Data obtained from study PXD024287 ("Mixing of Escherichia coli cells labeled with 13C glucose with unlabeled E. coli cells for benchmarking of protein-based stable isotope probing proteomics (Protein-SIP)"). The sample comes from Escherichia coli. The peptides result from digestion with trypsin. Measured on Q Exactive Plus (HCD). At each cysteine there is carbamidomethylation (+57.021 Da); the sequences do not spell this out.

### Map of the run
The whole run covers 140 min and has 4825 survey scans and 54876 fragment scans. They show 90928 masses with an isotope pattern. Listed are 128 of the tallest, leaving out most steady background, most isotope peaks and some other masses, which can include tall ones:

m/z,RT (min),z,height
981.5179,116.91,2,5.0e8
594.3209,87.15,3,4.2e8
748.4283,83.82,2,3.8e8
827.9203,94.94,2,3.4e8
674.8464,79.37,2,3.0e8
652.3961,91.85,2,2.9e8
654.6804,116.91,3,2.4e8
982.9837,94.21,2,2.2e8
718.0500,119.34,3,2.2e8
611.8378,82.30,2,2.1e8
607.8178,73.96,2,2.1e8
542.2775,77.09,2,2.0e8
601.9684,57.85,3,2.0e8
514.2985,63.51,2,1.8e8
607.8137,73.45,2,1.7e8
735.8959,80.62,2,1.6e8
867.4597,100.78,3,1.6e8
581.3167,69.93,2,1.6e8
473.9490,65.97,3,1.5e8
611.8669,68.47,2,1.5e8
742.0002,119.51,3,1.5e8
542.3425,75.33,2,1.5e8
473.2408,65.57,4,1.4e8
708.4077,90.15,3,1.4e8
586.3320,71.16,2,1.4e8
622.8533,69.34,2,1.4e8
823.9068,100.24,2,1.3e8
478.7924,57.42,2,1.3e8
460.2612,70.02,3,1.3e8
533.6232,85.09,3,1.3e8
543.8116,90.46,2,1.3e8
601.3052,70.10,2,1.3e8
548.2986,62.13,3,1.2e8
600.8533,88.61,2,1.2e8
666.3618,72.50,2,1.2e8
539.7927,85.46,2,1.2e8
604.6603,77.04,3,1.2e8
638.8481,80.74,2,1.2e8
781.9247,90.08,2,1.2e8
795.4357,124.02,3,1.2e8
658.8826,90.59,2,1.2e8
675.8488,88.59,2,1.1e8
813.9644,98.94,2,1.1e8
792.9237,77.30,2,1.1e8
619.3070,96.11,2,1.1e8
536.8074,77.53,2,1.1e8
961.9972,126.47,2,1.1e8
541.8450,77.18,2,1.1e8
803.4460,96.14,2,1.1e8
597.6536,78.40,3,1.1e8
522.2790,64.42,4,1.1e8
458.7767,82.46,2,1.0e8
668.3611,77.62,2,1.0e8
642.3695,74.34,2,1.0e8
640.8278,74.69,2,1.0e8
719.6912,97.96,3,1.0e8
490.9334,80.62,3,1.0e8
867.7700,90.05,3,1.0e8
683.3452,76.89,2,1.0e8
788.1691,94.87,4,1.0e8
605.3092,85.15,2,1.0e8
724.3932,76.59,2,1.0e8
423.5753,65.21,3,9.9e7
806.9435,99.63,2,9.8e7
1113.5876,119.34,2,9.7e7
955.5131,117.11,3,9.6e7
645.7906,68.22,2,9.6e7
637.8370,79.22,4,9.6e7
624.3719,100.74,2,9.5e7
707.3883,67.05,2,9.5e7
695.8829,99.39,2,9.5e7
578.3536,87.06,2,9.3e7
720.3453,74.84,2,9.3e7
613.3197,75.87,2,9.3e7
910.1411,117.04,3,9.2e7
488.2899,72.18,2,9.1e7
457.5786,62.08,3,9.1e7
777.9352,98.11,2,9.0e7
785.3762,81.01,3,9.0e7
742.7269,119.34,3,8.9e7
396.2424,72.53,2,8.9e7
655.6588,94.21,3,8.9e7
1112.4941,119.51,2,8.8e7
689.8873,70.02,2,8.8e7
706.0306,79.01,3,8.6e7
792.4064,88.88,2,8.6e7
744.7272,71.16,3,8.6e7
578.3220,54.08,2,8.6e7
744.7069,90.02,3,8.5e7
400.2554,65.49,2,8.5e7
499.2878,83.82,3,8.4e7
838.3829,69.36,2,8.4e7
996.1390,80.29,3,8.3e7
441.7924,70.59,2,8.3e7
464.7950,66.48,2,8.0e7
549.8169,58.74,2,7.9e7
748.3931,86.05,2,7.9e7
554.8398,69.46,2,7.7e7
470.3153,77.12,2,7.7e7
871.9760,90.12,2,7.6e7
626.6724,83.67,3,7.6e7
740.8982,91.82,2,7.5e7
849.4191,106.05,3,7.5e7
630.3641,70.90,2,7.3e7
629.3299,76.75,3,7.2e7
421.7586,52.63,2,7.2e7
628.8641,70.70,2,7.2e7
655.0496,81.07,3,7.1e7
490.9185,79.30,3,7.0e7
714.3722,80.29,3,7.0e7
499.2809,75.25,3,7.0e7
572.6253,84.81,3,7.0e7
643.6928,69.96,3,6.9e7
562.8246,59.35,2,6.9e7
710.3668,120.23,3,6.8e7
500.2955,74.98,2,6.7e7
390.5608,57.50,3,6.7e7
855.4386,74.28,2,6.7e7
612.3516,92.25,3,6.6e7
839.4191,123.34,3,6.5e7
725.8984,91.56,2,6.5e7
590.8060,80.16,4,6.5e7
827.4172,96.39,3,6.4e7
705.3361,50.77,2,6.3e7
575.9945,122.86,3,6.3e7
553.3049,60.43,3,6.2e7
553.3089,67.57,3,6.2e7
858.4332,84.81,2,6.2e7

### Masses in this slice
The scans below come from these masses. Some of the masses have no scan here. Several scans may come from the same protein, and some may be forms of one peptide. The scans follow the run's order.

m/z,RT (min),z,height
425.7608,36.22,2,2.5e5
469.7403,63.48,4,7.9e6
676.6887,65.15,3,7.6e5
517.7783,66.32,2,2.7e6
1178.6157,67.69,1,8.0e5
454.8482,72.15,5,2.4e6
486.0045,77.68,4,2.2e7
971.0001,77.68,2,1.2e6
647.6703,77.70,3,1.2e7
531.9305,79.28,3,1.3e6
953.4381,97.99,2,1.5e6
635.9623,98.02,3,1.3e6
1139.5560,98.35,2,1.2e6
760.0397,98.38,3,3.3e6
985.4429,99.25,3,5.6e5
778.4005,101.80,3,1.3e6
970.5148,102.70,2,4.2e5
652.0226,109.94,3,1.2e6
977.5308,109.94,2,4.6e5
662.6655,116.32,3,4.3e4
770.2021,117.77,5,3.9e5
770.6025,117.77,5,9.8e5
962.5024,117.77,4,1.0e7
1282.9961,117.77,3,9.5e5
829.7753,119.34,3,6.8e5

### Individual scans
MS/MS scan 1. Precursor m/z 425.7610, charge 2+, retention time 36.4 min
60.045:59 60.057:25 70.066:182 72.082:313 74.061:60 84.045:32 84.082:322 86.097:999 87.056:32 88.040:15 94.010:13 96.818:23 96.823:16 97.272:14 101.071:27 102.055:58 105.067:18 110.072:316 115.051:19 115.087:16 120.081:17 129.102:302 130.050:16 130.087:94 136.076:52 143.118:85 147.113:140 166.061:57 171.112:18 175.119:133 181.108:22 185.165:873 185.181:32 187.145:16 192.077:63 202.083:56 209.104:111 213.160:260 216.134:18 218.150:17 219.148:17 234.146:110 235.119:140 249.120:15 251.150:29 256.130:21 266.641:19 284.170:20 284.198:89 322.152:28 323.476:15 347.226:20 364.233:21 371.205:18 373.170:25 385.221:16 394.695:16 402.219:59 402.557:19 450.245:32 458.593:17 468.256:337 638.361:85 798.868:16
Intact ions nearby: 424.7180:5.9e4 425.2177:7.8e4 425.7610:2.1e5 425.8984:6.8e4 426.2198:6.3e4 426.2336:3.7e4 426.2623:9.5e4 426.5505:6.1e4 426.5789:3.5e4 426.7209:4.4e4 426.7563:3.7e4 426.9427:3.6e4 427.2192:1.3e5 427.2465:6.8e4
Identified fragments:
| m/z | ion |
|---|---|
| 86.097 | imm L/I |
| 185.165 | a2 |
| 468.256 | y4 |
| 84.082 | imm K-NH3 |
| 110.072 | imm H |
| 72.082 | imm V |
| 129.102 | y1-H2O |
| 213.160 | b2 |
| 70.066 | imm P |
| 147.113 | y1 |
| 235.119 | internal-PH |
| 234.146 | y2 |
| 130.087 | y1-NH3 |
| 284.198 | b3 |
| 143.118 | internal-VA-CO |
| 638.361 | y6 |
| 60.045 | imm S |
| 450.245 | y4-H2O |
| 322.152 | internal-PHS |
| 284.170 | y5++ |
| 371.205 | y3 |
| 171.112 | internal-VA |
| 216.134 | y2-H2O |
Leading candidate: LVAVPHSK 0.99

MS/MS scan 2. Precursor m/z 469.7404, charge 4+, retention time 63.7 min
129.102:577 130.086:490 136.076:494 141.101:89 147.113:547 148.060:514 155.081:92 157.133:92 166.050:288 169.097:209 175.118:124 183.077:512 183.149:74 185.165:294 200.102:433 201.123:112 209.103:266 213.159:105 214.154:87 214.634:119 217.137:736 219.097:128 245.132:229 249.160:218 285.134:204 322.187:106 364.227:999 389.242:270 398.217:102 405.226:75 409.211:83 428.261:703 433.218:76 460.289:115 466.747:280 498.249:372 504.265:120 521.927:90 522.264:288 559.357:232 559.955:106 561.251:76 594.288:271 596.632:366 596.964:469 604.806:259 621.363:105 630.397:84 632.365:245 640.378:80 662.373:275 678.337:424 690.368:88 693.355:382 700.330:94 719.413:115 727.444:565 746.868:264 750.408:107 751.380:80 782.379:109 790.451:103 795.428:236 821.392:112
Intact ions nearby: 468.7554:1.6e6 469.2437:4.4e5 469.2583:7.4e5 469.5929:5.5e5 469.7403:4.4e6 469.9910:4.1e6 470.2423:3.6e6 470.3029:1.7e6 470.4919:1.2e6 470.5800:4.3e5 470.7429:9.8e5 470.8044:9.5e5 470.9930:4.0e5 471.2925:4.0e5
Identified fragments:
| m/z | ion |
|---|---|
| 129.102 | y1-H2O |
| 147.113 | y1 |
| 183.077 | b2-NH3 |
| 136.076 | imm Y |
| 130.086 | y1-NH3 |
| 200.102 | b2 |
| 678.337 | y10++ |
| 498.249 | y11+++ |
| 522.264 | y8-H2O++ |
| 466.747 | y7++ |
| 389.242 | y3 |
| 746.868 | y11++ |
| 604.806 | y9++ |
| 632.365 | y5 |
| 795.428 | y6 |
| 504.265 | y4 |
| 782.379 | y12++ |
| 322.187 | internal-IAH |
| 398.217 | y6++ |
| 521.927 | y12+++ |
| 561.251 | internal-HFFE |
Leading candidate: AQIAHFFEHYKDLEK 0.99
Probable second peptide in the scan: VLPAVVSVR, charge 2, m/z 470.30; its peaks: y1 175.118, b2 213.159, y4 460.289, y5 559.357, y6 630.397, y7 727.444

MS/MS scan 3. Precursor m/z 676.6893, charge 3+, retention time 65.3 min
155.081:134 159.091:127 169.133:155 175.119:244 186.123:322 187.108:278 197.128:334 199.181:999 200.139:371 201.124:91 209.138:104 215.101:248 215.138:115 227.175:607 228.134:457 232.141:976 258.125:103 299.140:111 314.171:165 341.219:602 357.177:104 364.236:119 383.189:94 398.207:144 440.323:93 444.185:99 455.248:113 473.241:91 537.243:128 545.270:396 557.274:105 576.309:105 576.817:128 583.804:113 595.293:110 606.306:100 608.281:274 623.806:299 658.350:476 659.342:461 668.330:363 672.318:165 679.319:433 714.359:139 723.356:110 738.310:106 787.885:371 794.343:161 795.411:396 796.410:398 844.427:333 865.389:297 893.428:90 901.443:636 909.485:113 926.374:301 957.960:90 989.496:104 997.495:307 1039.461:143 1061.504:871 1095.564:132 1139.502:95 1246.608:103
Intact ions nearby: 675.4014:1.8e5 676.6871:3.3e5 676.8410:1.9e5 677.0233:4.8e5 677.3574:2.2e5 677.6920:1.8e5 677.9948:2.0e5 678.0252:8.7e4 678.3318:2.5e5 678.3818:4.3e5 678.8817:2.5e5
Identified fragments:
| m/z | ion |
|---|---|
| 199.181 | a2 |
| 1061.504 | y10 |
| 901.443 | y17++ |
| 227.175 | b2 |
| 341.219 | b3 |
| 659.342 | y13++ |
| 228.134 | internal-LN |
| 679.319 | y6 |
| 200.139 | internal-LN-CO |
| 787.885 | y15++ |
| 197.128 | internal-PV |
| 844.427 | y16++ |
| 186.123 | internal-GK |
| 623.806 | y12++ |
| 865.389 | y8 |
| 608.281 | y5 |
| 175.119 | y1 |
| 794.343 | y7 |
| 169.133 | internal-PV-CO |
| 714.359 | y14-H2O++ |
| 537.243 | y4 |
| 723.356 | y14++ |
| 595.293 | y11++ |
| 357.177 | internal-NLE |
| 1246.608 | y12 |
| 383.189 | internal-PVAD |
Leading candidate: LLNLEQAGKPVADAASM(ox)QR 0.99

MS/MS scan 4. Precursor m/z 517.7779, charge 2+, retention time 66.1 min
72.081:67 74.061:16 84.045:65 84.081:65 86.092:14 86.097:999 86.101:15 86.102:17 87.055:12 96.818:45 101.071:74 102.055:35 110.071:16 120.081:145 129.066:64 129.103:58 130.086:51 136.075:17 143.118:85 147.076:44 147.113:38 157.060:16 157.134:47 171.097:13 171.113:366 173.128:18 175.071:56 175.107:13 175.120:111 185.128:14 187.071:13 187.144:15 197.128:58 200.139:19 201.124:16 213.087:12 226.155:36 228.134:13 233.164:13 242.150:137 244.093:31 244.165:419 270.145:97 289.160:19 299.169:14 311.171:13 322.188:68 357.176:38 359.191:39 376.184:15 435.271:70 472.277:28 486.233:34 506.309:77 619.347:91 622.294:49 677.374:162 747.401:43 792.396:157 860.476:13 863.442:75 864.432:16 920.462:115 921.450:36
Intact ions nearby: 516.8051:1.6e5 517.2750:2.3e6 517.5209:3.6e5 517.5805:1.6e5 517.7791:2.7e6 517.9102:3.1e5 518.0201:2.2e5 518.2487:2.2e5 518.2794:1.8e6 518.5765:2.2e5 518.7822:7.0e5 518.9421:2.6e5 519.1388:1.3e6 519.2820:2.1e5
Identified fragments:
| m/z | ion |
|---|---|
| 86.097 | imm L/I |
| 244.165 | y2 |
| 120.081 | imm F |
| 270.145 | b3-H2O |
| 619.347 | y5 |
| 101.071 | imm Q |
| 84.081 | imm K-NH3 |
| 84.045 | imm Q-NH3 |
| 129.103 | y1-H2O |
| 175.071 | b2 |
| 130.086 | y1-NH3 |
| 147.076 | a2 |
| 747.401 | y6 |
| 359.191 | y3 |
| 147.113 | y1 |
| 226.155 | y2-H2O |
| 472.277 | y4 |
| 173.128 | internal-SL-CO |
| 201.124 | internal-SL |
| 157.060 | b2-H2O |
| 376.184 | internal-FID |
| 860.476 | y7 |
| 213.087 | internal-DP |
Leading candidate: SSLQFIDPK 0.98
Probable second peptide in the scan: LGADGNALFR, charge 2, m/z 517.27; its peaks: b2 171.113, y1 175.120, b3 242.150, y2 322.188, b4 357.176, y3 435.271, y4 506.309, y6 677.374, y7 792.396, y8 863.442, y9 920.462

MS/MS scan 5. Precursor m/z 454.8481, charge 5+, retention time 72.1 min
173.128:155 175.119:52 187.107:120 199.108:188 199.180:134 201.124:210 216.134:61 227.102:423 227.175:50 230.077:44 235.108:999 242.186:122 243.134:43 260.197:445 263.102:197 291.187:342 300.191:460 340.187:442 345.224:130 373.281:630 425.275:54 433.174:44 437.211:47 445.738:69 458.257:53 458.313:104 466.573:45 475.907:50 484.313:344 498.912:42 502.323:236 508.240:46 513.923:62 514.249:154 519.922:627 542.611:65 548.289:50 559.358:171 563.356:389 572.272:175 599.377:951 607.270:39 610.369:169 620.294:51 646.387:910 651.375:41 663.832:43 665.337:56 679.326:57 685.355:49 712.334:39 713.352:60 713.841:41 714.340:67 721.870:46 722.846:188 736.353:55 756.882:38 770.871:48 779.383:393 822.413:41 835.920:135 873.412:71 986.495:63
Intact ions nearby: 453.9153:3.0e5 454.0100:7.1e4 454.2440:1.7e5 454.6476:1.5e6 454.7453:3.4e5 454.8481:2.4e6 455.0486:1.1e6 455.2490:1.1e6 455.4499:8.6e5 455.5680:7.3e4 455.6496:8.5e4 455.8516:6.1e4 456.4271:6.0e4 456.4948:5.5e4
Identified fragments:
| m/z | ion |
|---|---|
| 599.377 | y5 |
| 373.281 | y3 |
| 519.922 | b13+++ |
| 300.191 | y5++ |
| 260.197 | y2 |
| 340.187 | internal-LPE |
| 227.102 | internal-PE |
| 779.383 | b13++ |
| 484.313 | y4-H2O |
| 291.187 | y5-H2O++ |
| 502.323 | y4 |
| 201.124 | b2 |
| 199.108 | internal-PE-CO |
| 173.128 | a2 |
| 835.920 | b14++ |
| 199.180 | internal-LL-CO |
| 242.186 | y2-H2O |
| 873.412 | b7 |
| 986.495 | b8 |
| 216.134 | internal-SK |
| 713.352 | b12-NH3++ |
| 736.353 | b6 |
| 458.257 | b4 |
| 227.175 | internal-LL |
| 770.871 | b13-NH3++ |
| 437.211 | b7++ |
| 721.870 | b12++ |
| 508.240 | internal-SKEY |
| 230.077 | internal-ND |
| 243.134 | internal-EL |
Leading candidate: LSKEYDHIKDVNDLPELLK at M+1 0.99

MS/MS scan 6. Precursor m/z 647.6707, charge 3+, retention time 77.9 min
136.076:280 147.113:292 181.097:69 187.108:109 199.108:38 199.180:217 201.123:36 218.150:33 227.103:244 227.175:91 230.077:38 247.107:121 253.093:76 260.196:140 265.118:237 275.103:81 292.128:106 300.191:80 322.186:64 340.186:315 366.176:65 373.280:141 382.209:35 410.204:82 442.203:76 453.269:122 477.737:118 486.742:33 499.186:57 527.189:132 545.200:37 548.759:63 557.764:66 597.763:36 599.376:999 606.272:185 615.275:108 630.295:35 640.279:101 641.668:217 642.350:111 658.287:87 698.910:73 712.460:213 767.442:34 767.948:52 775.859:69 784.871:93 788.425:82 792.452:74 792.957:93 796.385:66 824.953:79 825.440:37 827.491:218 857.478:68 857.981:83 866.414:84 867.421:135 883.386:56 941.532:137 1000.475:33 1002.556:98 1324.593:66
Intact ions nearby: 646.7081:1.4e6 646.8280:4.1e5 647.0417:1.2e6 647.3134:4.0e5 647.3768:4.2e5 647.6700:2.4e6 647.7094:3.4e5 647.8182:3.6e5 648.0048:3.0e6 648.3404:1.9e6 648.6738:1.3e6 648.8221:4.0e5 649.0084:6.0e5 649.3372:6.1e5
Identified fragments:
| m/z | ion |
|---|---|
| 599.376 | y5 |
| 340.186 | internal-LPE |
| 147.113 | y1 |
| 136.076 | imm Y |
| 227.103 | internal-PE |
| 265.118 | a2 |
| 827.491 | y7 |
| 199.180 | internal-LL-CO |
| 641.668 | precursor-H2O+++ |
| 712.460 | y6 |
| 606.272 | b10-H2O++ |
| 373.280 | y3 |
| 260.196 | y2 |
| 941.532 | y8 |
| 527.189 | b4-H2O |
| 453.269 | internal-LPEL |
| 615.275 | b10++ |
| 640.279 | b5-H2O |
| 784.871 | b13++ |
| 227.175 | internal-LL |
| 658.287 | b5 |
| 275.103 | b2-H2O |
| 300.191 | y5++ |
| 824.953 | y14++ |
| 442.203 | b7-H2O++ |
| 253.093 | internal-DH |
| 698.910 | y12++ |
| 775.859 | b13-H2O++ |
| 557.764 | b9++ |
| 366.176 | internal-DHI |
| 548.759 | b9-H2O++ |
| 883.386 | b7-H2O |
| 767.948 | y13++ M+1 |
| 199.108 | internal-PE-CO |
| 230.077 | internal-ND |
| 545.200 | b4 |
| 767.442 | y13++ |
| 1000.475 | b8 |
Leading candidate: EYDHIKDVNDLPELLK 0.99

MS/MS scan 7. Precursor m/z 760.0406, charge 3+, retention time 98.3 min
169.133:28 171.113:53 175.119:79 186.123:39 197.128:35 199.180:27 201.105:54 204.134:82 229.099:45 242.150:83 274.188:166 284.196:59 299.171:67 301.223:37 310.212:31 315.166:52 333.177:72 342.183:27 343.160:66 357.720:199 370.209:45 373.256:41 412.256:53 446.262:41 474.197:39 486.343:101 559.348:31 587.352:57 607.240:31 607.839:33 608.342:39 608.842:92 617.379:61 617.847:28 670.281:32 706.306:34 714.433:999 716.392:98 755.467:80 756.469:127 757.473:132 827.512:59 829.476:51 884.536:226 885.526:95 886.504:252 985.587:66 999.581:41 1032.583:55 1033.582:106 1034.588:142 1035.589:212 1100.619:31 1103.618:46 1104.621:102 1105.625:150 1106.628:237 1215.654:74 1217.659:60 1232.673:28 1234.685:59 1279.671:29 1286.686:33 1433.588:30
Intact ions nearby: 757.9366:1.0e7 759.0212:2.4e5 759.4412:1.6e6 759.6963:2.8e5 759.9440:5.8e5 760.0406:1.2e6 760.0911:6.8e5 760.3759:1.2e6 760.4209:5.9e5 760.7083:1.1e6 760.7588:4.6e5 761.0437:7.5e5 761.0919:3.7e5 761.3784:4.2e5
Identified fragments:
| m/z | ion |
|---|---|
| 714.433 | y6 |
| 884.536 | y8 |
| 357.720 | y6++ |
| 274.188 | y2 |
| 486.343 | y4 |
| 175.119 | y1 |
| 1215.654 | y11 |
| 343.160 | b4-H2O |
| 985.587 | y9 |
| 617.379 | y5 |
| 827.512 | y7 |
| 201.105 | internal-PM-CO |
| 171.113 | internal-GL |
| 315.166 | internal-VQS |
| 229.099 | internal-PM |
| 373.256 | y3 |
| 474.197 | b5-H2O |
| 706.306 | b7 |
| 1286.686 | y12 |
| 1100.619 | y10 |
| 607.240 | b6 |
| 1433.588 | b15-H2O |
| 342.183 | internal-LPM |
Leading candidate: ASTTMDVQSAADDTGLPMLVVR 0.99
Probable second peptide in the scan: GKVPVINPNSMAALGIEVVDVR, charge 3, m/z 760.09; its peaks: b2 186.123, y5 587.352, y6 716.392, y7 829.476, y8 886.504, y9 999.581

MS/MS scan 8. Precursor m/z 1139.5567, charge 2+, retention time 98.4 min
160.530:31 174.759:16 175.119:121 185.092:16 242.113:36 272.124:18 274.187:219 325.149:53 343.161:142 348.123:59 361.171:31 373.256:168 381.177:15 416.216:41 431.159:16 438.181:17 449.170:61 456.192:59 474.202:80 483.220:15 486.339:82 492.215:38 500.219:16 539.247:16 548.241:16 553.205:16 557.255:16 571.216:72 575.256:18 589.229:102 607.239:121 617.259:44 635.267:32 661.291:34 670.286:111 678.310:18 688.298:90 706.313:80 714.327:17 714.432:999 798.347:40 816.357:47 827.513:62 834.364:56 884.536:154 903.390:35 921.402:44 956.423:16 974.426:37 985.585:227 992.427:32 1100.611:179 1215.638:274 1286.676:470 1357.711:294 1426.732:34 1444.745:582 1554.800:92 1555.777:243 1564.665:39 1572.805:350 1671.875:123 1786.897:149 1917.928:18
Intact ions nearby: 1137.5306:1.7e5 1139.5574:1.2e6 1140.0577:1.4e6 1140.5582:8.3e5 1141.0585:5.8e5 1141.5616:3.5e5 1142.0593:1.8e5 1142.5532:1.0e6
Same neutral mass as scan 7, at another charge and at about the same time. The peaks in common include scan 7's y4, y6, y7, y8, y9, y10, y11 and y12.
Identified fragments:
| m/z | ion |
|---|---|
| 714.432 | y6 |
| 1444.745 | y14 |
| 1286.676 | y12 |
| 1572.805 | y15 |
| 1357.711 | y13 |
| 1215.638 | y11 |
| 1555.777 | y15-NH3 |
| 985.585 | y9 |
| 274.187 | y2 |
| 1100.611 | y10 |
| 373.256 | y3 |
| 884.536 | y8 |
| 1786.897 | y17 |
| 343.161 | b4-H2O |
| 1671.875 | y16 |
| 175.119 | y1 |
| 607.239 | b6 |
| 589.229 | b6-H2O |
| 1554.800 | y15-H2O |
| 688.298 | b7-H2O |
| 486.339 | y4 |
| 474.202 | b5-H2O |
| 706.313 | b7 |
| 827.513 | y7 |
| 449.170 | internal-TTMD |
| 348.123 | internal-TMD |
| 834.364 | b8 |
| 816.357 | b8-H2O |
| 921.402 | b9 |
| 1564.665 | b16 |
| 492.215 | b5 |
| 974.426 | b10-H2O |
| 242.113 | b3-H2O |
| 903.390 | b9-H2O |
| 1426.732 | y14-H2O |
| 992.427 | b10 |
| 361.171 | b4 |
| 678.310 | a7 |
| 1917.928 | y18 |
Leading candidate: ASTTMDVQSAADDTGLPMLVVR 0.99

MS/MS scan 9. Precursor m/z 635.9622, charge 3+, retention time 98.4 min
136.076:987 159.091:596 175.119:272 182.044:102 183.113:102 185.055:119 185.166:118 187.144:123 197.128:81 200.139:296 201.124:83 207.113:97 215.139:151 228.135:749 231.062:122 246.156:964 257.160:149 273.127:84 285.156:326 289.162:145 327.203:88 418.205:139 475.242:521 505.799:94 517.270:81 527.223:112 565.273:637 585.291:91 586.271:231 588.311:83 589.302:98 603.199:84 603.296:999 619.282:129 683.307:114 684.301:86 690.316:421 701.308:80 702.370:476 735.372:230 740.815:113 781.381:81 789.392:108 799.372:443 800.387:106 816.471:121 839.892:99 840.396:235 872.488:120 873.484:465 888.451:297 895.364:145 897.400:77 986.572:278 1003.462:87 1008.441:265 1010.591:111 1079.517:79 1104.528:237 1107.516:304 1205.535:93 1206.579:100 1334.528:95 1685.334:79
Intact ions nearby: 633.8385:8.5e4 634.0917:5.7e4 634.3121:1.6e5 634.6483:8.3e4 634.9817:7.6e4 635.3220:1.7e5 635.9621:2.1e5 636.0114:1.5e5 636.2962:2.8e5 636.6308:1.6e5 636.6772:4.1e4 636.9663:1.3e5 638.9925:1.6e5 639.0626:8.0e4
Identified fragments:
| m/z | ion |
|---|---|
| 603.296 | y4 |
| 159.091 | imm W |
| 475.242 | y3 |
| 702.370 | y5 |
| 888.451 | y6 |
| 175.119 | y1 |
| 1104.528 | y8 |
| 586.271 | y4-NH3 |
| 289.162 | y2 |
| 231.062 | b2 |
| 683.307 | b7-H2O |
| 585.291 | y4-H2O |
| 1003.462 | y7 |
| 701.308 | b7 |
Leading candidate: DDAGQTLTTDWVQWNR 0.99

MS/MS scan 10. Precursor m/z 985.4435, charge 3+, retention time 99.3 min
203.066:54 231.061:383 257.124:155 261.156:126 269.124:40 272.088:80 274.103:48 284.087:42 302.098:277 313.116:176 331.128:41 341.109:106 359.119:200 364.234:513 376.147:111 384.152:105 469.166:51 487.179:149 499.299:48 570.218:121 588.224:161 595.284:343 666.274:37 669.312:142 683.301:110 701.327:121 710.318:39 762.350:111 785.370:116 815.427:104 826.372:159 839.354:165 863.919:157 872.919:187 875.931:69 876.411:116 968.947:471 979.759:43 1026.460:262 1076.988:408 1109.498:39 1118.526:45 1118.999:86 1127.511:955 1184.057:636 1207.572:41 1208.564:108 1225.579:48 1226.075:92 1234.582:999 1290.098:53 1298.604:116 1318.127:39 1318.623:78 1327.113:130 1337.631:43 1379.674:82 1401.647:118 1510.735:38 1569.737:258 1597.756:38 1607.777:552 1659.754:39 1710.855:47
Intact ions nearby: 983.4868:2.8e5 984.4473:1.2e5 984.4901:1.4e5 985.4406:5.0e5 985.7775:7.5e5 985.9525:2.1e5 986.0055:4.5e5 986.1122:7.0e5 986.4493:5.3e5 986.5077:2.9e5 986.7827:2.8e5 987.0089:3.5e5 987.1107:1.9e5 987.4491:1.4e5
Identified fragments:
| m/z | ion |
|---|---|
| 1234.582 | y19++ |
| 1127.511 | y17++ |
| 1184.057 | y18++ |
| 968.947 | y14++ |
| 1076.988 | y16++ |
| 231.061 | b2 |
| 595.284 | y4 |
| 302.098 | b3 |
| 1026.460 | y15++ |
| 359.119 | b4 |
| 839.354 | y6 |
| 588.224 | b6 |
| 826.372 | y12++ |
| 257.124 | internal-AGQ |
| 487.179 | b5 |
| 669.312 | y10++ |
| 1327.113 | y21++ |
| 570.218 | b6-H2O |
| 1298.604 | y20++ |
| 762.350 | y11++ |
| 683.301 | b7-H2O |
| 341.109 | b4-H2O |
| 1226.075 | y19-NH3++ |
| 1118.999 | y17-NH3++ |
| 1318.623 | y21-NH3++ |
| 203.066 | a2 |
| 1290.098 | y20-NH3++ |
| 469.166 | b5-H2O |
| 1225.579 | y19-H2O++ |
| 274.103 | a3 |
| 1118.526 | y17-H2O++ |
| 979.759 | precursor-NH3+++ |
| 1337.631 | y10 |
| 284.087 | b3-H2O |
| 331.128 | a4 |
| 710.318 | y5 |
| 1318.127 | y21-H2O++ |
Leading candidate: DDAGQTLTTDWVQWNRLDEDEQYR 0.99

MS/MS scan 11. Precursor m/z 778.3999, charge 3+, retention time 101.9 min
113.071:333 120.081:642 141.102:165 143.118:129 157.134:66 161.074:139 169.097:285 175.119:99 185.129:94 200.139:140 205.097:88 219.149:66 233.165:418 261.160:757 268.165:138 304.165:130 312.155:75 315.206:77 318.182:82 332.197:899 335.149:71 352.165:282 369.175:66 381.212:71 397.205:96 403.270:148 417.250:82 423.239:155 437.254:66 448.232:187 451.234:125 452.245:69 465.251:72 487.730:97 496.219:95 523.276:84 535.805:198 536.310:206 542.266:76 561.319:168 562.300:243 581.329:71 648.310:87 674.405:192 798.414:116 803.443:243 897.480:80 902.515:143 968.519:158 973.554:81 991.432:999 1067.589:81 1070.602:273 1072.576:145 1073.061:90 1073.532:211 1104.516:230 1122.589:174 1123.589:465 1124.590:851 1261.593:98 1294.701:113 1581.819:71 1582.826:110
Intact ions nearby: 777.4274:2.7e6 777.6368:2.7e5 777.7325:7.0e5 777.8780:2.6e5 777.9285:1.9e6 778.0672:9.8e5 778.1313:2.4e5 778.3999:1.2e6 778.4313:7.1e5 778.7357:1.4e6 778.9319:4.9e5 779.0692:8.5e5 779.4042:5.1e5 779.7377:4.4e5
Identified fragments:
| m/z | ion |
|---|---|
| 120.081 | imm F |
| 968.519 | y9 |
| 798.414 | y7 |
| 1067.589 | y10 |
| 897.480 | y8 |
| 381.212 | y3 |
| 452.245 | y4 |
Leading candidate: GHTLTQSQNDALVAVFQAAFSK 0.90
Probable second peptide in the scan: FGFVLPMDECLAR, charge 2, m/z 777.88; its peaks: y1 175.119, b2 205.097, b3 352.165, b4 451.234, y5 648.310, y8 991.432, y9 1104.516

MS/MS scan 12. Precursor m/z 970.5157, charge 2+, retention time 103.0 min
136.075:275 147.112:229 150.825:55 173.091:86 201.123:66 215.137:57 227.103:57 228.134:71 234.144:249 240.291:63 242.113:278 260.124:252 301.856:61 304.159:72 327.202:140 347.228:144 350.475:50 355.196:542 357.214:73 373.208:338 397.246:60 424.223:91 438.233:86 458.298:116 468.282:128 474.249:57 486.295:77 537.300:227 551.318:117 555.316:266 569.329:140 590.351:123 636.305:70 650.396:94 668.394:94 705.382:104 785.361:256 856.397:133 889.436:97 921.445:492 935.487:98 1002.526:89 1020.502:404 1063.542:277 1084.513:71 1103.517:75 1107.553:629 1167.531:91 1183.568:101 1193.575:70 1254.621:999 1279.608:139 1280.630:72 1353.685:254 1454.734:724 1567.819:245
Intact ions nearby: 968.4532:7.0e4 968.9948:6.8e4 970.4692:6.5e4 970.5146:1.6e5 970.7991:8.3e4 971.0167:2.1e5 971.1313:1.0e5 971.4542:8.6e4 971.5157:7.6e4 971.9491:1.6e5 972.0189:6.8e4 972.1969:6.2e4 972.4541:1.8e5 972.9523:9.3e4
Identified fragments:
| m/z | ion |
|---|---|
| 1254.621 | y12 |
| 1454.734 | y14 |
| 1107.553 | y11 |
| 355.196 | b4-H2O |
| 921.445 | y9 |
| 373.208 | b4 |
| 242.113 | b3-H2O |
| 1353.685 | y13 |
| 260.124 | b3 |
| 234.144 | y2 |
| 1567.819 | y15 |
| 147.112 | y1 |
| 347.228 | y3 |
| 569.329 | b6-H2O |
| 468.282 | b5-H2O |
| 590.351 | y6 |
| 458.298 | a5 |
| 705.382 | y7 |
| 668.394 | b7-H2O |
| 173.091 | b2 |
| 486.295 | b5 |
| 357.214 | internal-GSVL |
| 201.123 | internal-SL |
| 215.137 | internal-IT |
Leading candidate: TASLITVFSVSEDGSVLSK 0.99

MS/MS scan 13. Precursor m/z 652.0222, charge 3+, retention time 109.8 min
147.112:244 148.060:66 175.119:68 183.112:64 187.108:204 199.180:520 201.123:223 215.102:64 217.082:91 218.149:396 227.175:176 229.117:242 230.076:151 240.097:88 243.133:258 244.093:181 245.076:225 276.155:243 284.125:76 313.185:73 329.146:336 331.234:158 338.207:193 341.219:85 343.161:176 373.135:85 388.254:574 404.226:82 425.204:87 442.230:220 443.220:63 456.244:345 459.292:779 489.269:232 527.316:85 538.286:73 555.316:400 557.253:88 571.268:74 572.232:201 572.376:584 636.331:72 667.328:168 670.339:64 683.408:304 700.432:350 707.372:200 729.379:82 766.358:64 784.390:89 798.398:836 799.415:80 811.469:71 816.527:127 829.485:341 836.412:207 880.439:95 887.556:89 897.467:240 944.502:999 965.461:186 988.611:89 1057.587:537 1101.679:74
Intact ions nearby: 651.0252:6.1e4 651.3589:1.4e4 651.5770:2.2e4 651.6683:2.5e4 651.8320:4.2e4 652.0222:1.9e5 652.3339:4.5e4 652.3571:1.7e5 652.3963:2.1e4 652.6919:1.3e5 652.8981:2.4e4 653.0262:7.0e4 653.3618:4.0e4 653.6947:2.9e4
Identified fragments:
| m/z | ion |
|---|---|
| 944.502 | y9 |
| 798.398 | b7 |
| 459.292 | y5 |
| 572.376 | y6 |
| 388.254 | y4 |
| 1057.587 | y10 |
| 199.180 | a2 |
| 555.316 | b5 |
| 218.149 | y2 |
| 700.432 | y7 |
| 456.244 | b4 |
| 329.146 | internal-NDV |
| 683.408 | y7-NH3 |
| 147.112 | y1 |
| 229.117 | internal-LD |
| 897.467 | b8 |
| 245.076 | internal-DE |
| 201.123 | y2-NH3 |
| 442.230 | internal-INDV |
| 187.108 | internal-DV-CO |
| 244.093 | internal-QD |
| 343.161 | internal-IND |
| 227.175 | b2 |
| 331.234 | y3 |
| 230.076 | internal-ND |
| 880.439 | b8-NH3 |
| 217.082 | internal-DE-CO |
| 527.316 | a5 |
| 373.135 | internal-DEQ |
| 341.219 | b3 |
| 313.185 | internal-QLA |
| 538.286 | b5-NH3 |
| 811.469 | y8-H2O |
| 215.102 | internal-DV |
Leading candidate: LINDVQDVLDEQLAGLAK 0.99

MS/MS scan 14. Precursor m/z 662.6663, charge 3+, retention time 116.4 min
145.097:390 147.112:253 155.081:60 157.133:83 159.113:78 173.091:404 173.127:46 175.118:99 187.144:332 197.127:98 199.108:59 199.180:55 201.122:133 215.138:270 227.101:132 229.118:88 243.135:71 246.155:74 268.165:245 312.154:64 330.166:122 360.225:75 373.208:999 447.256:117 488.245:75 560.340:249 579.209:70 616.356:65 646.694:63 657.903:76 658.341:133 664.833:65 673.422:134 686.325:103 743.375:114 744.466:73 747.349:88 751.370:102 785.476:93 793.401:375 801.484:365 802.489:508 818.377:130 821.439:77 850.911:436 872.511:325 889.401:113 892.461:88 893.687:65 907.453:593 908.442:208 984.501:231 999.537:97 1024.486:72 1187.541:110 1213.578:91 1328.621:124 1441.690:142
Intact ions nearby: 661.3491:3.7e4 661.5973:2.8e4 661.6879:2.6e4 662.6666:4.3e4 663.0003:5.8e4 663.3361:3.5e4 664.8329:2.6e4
Identified fragments: no ion series assigned
Leading candidate: not identified

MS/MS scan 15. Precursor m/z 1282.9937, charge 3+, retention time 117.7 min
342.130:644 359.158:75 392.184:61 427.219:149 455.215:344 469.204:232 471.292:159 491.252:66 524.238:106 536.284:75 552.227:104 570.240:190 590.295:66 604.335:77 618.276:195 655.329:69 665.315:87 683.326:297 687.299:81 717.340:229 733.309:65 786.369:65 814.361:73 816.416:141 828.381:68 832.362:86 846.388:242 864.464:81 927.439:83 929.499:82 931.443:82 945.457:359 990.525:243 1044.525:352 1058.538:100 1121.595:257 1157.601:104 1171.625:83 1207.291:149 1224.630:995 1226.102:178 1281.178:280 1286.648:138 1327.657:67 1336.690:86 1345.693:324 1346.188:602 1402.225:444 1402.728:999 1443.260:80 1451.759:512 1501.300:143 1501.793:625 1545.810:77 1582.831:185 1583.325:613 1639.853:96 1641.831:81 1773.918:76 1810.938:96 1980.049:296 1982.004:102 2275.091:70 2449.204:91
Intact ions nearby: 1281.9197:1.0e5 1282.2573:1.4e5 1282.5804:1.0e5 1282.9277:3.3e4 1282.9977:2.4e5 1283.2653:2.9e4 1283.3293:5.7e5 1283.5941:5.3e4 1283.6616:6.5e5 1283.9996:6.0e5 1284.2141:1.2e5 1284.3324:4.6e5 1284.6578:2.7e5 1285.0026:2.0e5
Identified fragments:
| m/z | ion |
|---|---|
| 1402.728 | y25++ M+1 |
| 1224.630 | y22++ |
| 342.130 | internal-PED |
| 1583.325 | y28++ M+1 |
| 1346.188 | y24++ M+1 |
| 1451.759 | y26++ |
| 1402.225 | y25++ |
| 945.457 | b8 |
| 1044.525 | b9 |
| 455.215 | b4 |
| 1345.693 | y24++ |
| 683.326 | b6 |
| 1980.049 | y17 |
| 1281.178 | y23++ |
| 1121.595 | y10 |
| 990.525 | y17++ |
| 846.388 | b7 |
| 469.204 | internal-PANAD |
| 618.276 | internal-PEDIY |
| 570.240 | b5 |
| 1582.831 | y28++ |
| 427.219 | a4 |
| 1501.300 | y27++ |
| 1286.648 | b11 |
| 1157.601 | b10 |
| 552.227 | b5-H2O |
| 665.315 | b6-H2O |
| 1336.690 | y24-H2O++ |
| 927.439 | b8-H2O |
| 864.464 | y8 |
| 1641.831 | y14 |
| 1443.260 | y26-NH3++ |
| 536.284 | y4 |
| 655.329 | a6 |
| 828.381 | b7-H2O |
| 491.252 | internal-DIYV |
| 392.184 | internal-DIY |
Leading candidate: DLPEDIYVVIEIPANADPIKYEIDKESGALFVDR 0.90

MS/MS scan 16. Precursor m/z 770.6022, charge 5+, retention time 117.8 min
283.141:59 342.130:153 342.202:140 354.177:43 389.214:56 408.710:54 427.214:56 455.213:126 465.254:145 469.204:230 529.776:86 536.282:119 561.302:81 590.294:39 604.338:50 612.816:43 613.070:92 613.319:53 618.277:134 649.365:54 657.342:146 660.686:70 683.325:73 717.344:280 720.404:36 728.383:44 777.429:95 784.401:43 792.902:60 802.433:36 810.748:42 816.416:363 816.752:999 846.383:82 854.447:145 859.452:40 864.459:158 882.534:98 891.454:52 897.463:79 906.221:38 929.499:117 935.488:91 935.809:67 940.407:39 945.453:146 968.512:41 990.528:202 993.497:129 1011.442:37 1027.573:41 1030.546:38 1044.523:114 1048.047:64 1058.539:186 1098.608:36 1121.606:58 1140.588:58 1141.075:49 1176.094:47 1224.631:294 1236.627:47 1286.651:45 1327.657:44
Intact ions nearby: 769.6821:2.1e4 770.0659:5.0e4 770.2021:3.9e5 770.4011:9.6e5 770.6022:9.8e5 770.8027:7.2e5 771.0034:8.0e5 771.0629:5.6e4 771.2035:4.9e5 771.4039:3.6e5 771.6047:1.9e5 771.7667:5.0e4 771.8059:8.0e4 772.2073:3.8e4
Identified fragments:
| m/z | ion |
|---|---|
| 816.752 | y22+++ |
| 1224.631 | y22++ |
| 717.344 | internal-PEDIYV |
| 469.204 | internal-PANAD |
| 990.528 | y17++ |
| 864.459 | y8 |
| 342.130 | internal-PED |
| 945.453 | b8 |
| 854.447 | y23+++ |
| 342.202 | internal-VIE |
| 618.277 | internal-PEDIY |
| 993.497 | y9 |
| 455.213 | b4 |
| 536.282 | y4 |
| 1044.523 | b9 |
| 777.429 | y7 |
| 846.383 | b7 |
| 561.302 | y10++ |
| 897.463 | y24+++ |
| 683.325 | b6 |
| 660.686 | y17+++ |
| 1048.047 | y18++ |
| 283.141 | internal-PAN |
| 1140.588 | y20++ |
| 1121.606 | y10 |
| 389.214 | y3 |
| 649.365 | y5 |
| 1176.094 | y21++ |
| 1236.627 | y11 |
| 1286.651 | b11 |
| 354.177 | internal-PANA |
| 784.401 | y21+++ |
| 720.404 | y6 |
Leading candidate: DLPEDIYVVIEIPANADPIKYEIDKESGALFVDR at M+2 0.99

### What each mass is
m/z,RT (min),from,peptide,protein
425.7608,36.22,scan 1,LVAVPHSK,ppa
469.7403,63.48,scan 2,AQIAHFFEHYKDLEK,ppa
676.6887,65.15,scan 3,LLNLEQAGKPVADAASM(ox)QR,bamC
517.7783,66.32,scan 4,SSLQFIDPK,bamC
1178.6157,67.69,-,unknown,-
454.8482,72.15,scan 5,LSKEYDHIKDVNDLPELLK at M+1,ppa
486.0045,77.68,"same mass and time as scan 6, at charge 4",EYDHIKDVNDLPELLK,ppa
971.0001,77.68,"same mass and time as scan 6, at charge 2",EYDHIKDVNDLPELLK,ppa
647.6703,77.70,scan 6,EYDHIKDVNDLPELLK,ppa
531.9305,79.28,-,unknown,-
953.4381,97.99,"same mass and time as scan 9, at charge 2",DDAGQTLTTDWVQWNR,bamC
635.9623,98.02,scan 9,DDAGQTLTTDWVQWNR,bamC
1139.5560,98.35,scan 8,ASTTMDVQSAADDTGLPMLVVR,bamC
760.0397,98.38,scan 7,ASTTMDVQSAADDTGLPMLVVR,bamC
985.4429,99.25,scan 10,DDAGQTLTTDWVQWNRLDEDEQYR,bamC
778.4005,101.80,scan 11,GHTLTQSQNDALVAVFQAAFSK,bamC
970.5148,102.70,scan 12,TASLITVFSVSEDGSVLSK,pgl
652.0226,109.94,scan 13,LINDVQDVLDEQLAGLAK,dhaK
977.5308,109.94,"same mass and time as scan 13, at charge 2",LINDVQDVLDEQLAGLAK,dhaK
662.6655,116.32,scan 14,unknown,-
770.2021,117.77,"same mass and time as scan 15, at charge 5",DLPEDIYVVIEIPANADPIKYEIDKESGALFVDR,ppa
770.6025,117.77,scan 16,DLPEDIYVVIEIPANADPIKYEIDKESGALFVDR at M+2,ppa
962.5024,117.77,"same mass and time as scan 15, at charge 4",DLPEDIYVVIEIPANADPIKYEIDKESGALFVDR,ppa
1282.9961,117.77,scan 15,DLPEDIYVVIEIPANADPIKYEIDKESGALFVDR,ppa
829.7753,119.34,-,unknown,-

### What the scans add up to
- Scans 1, 2, 5, 6, 15 and 16: 5 peptides of Inorganic pyrophosphatase (ppa, P0A7B0). These scans cover residues 11-44 and 106-147 of its 176 residues.
- Scans 3, 4, 7, 8, 9, 10 and 11: 6 peptides of Outer membrane protein assembly factor BamC (bamC, P0A903). These scans cover residues 135-158, 178-196, 224-245 and 314-344 of its 344 residues.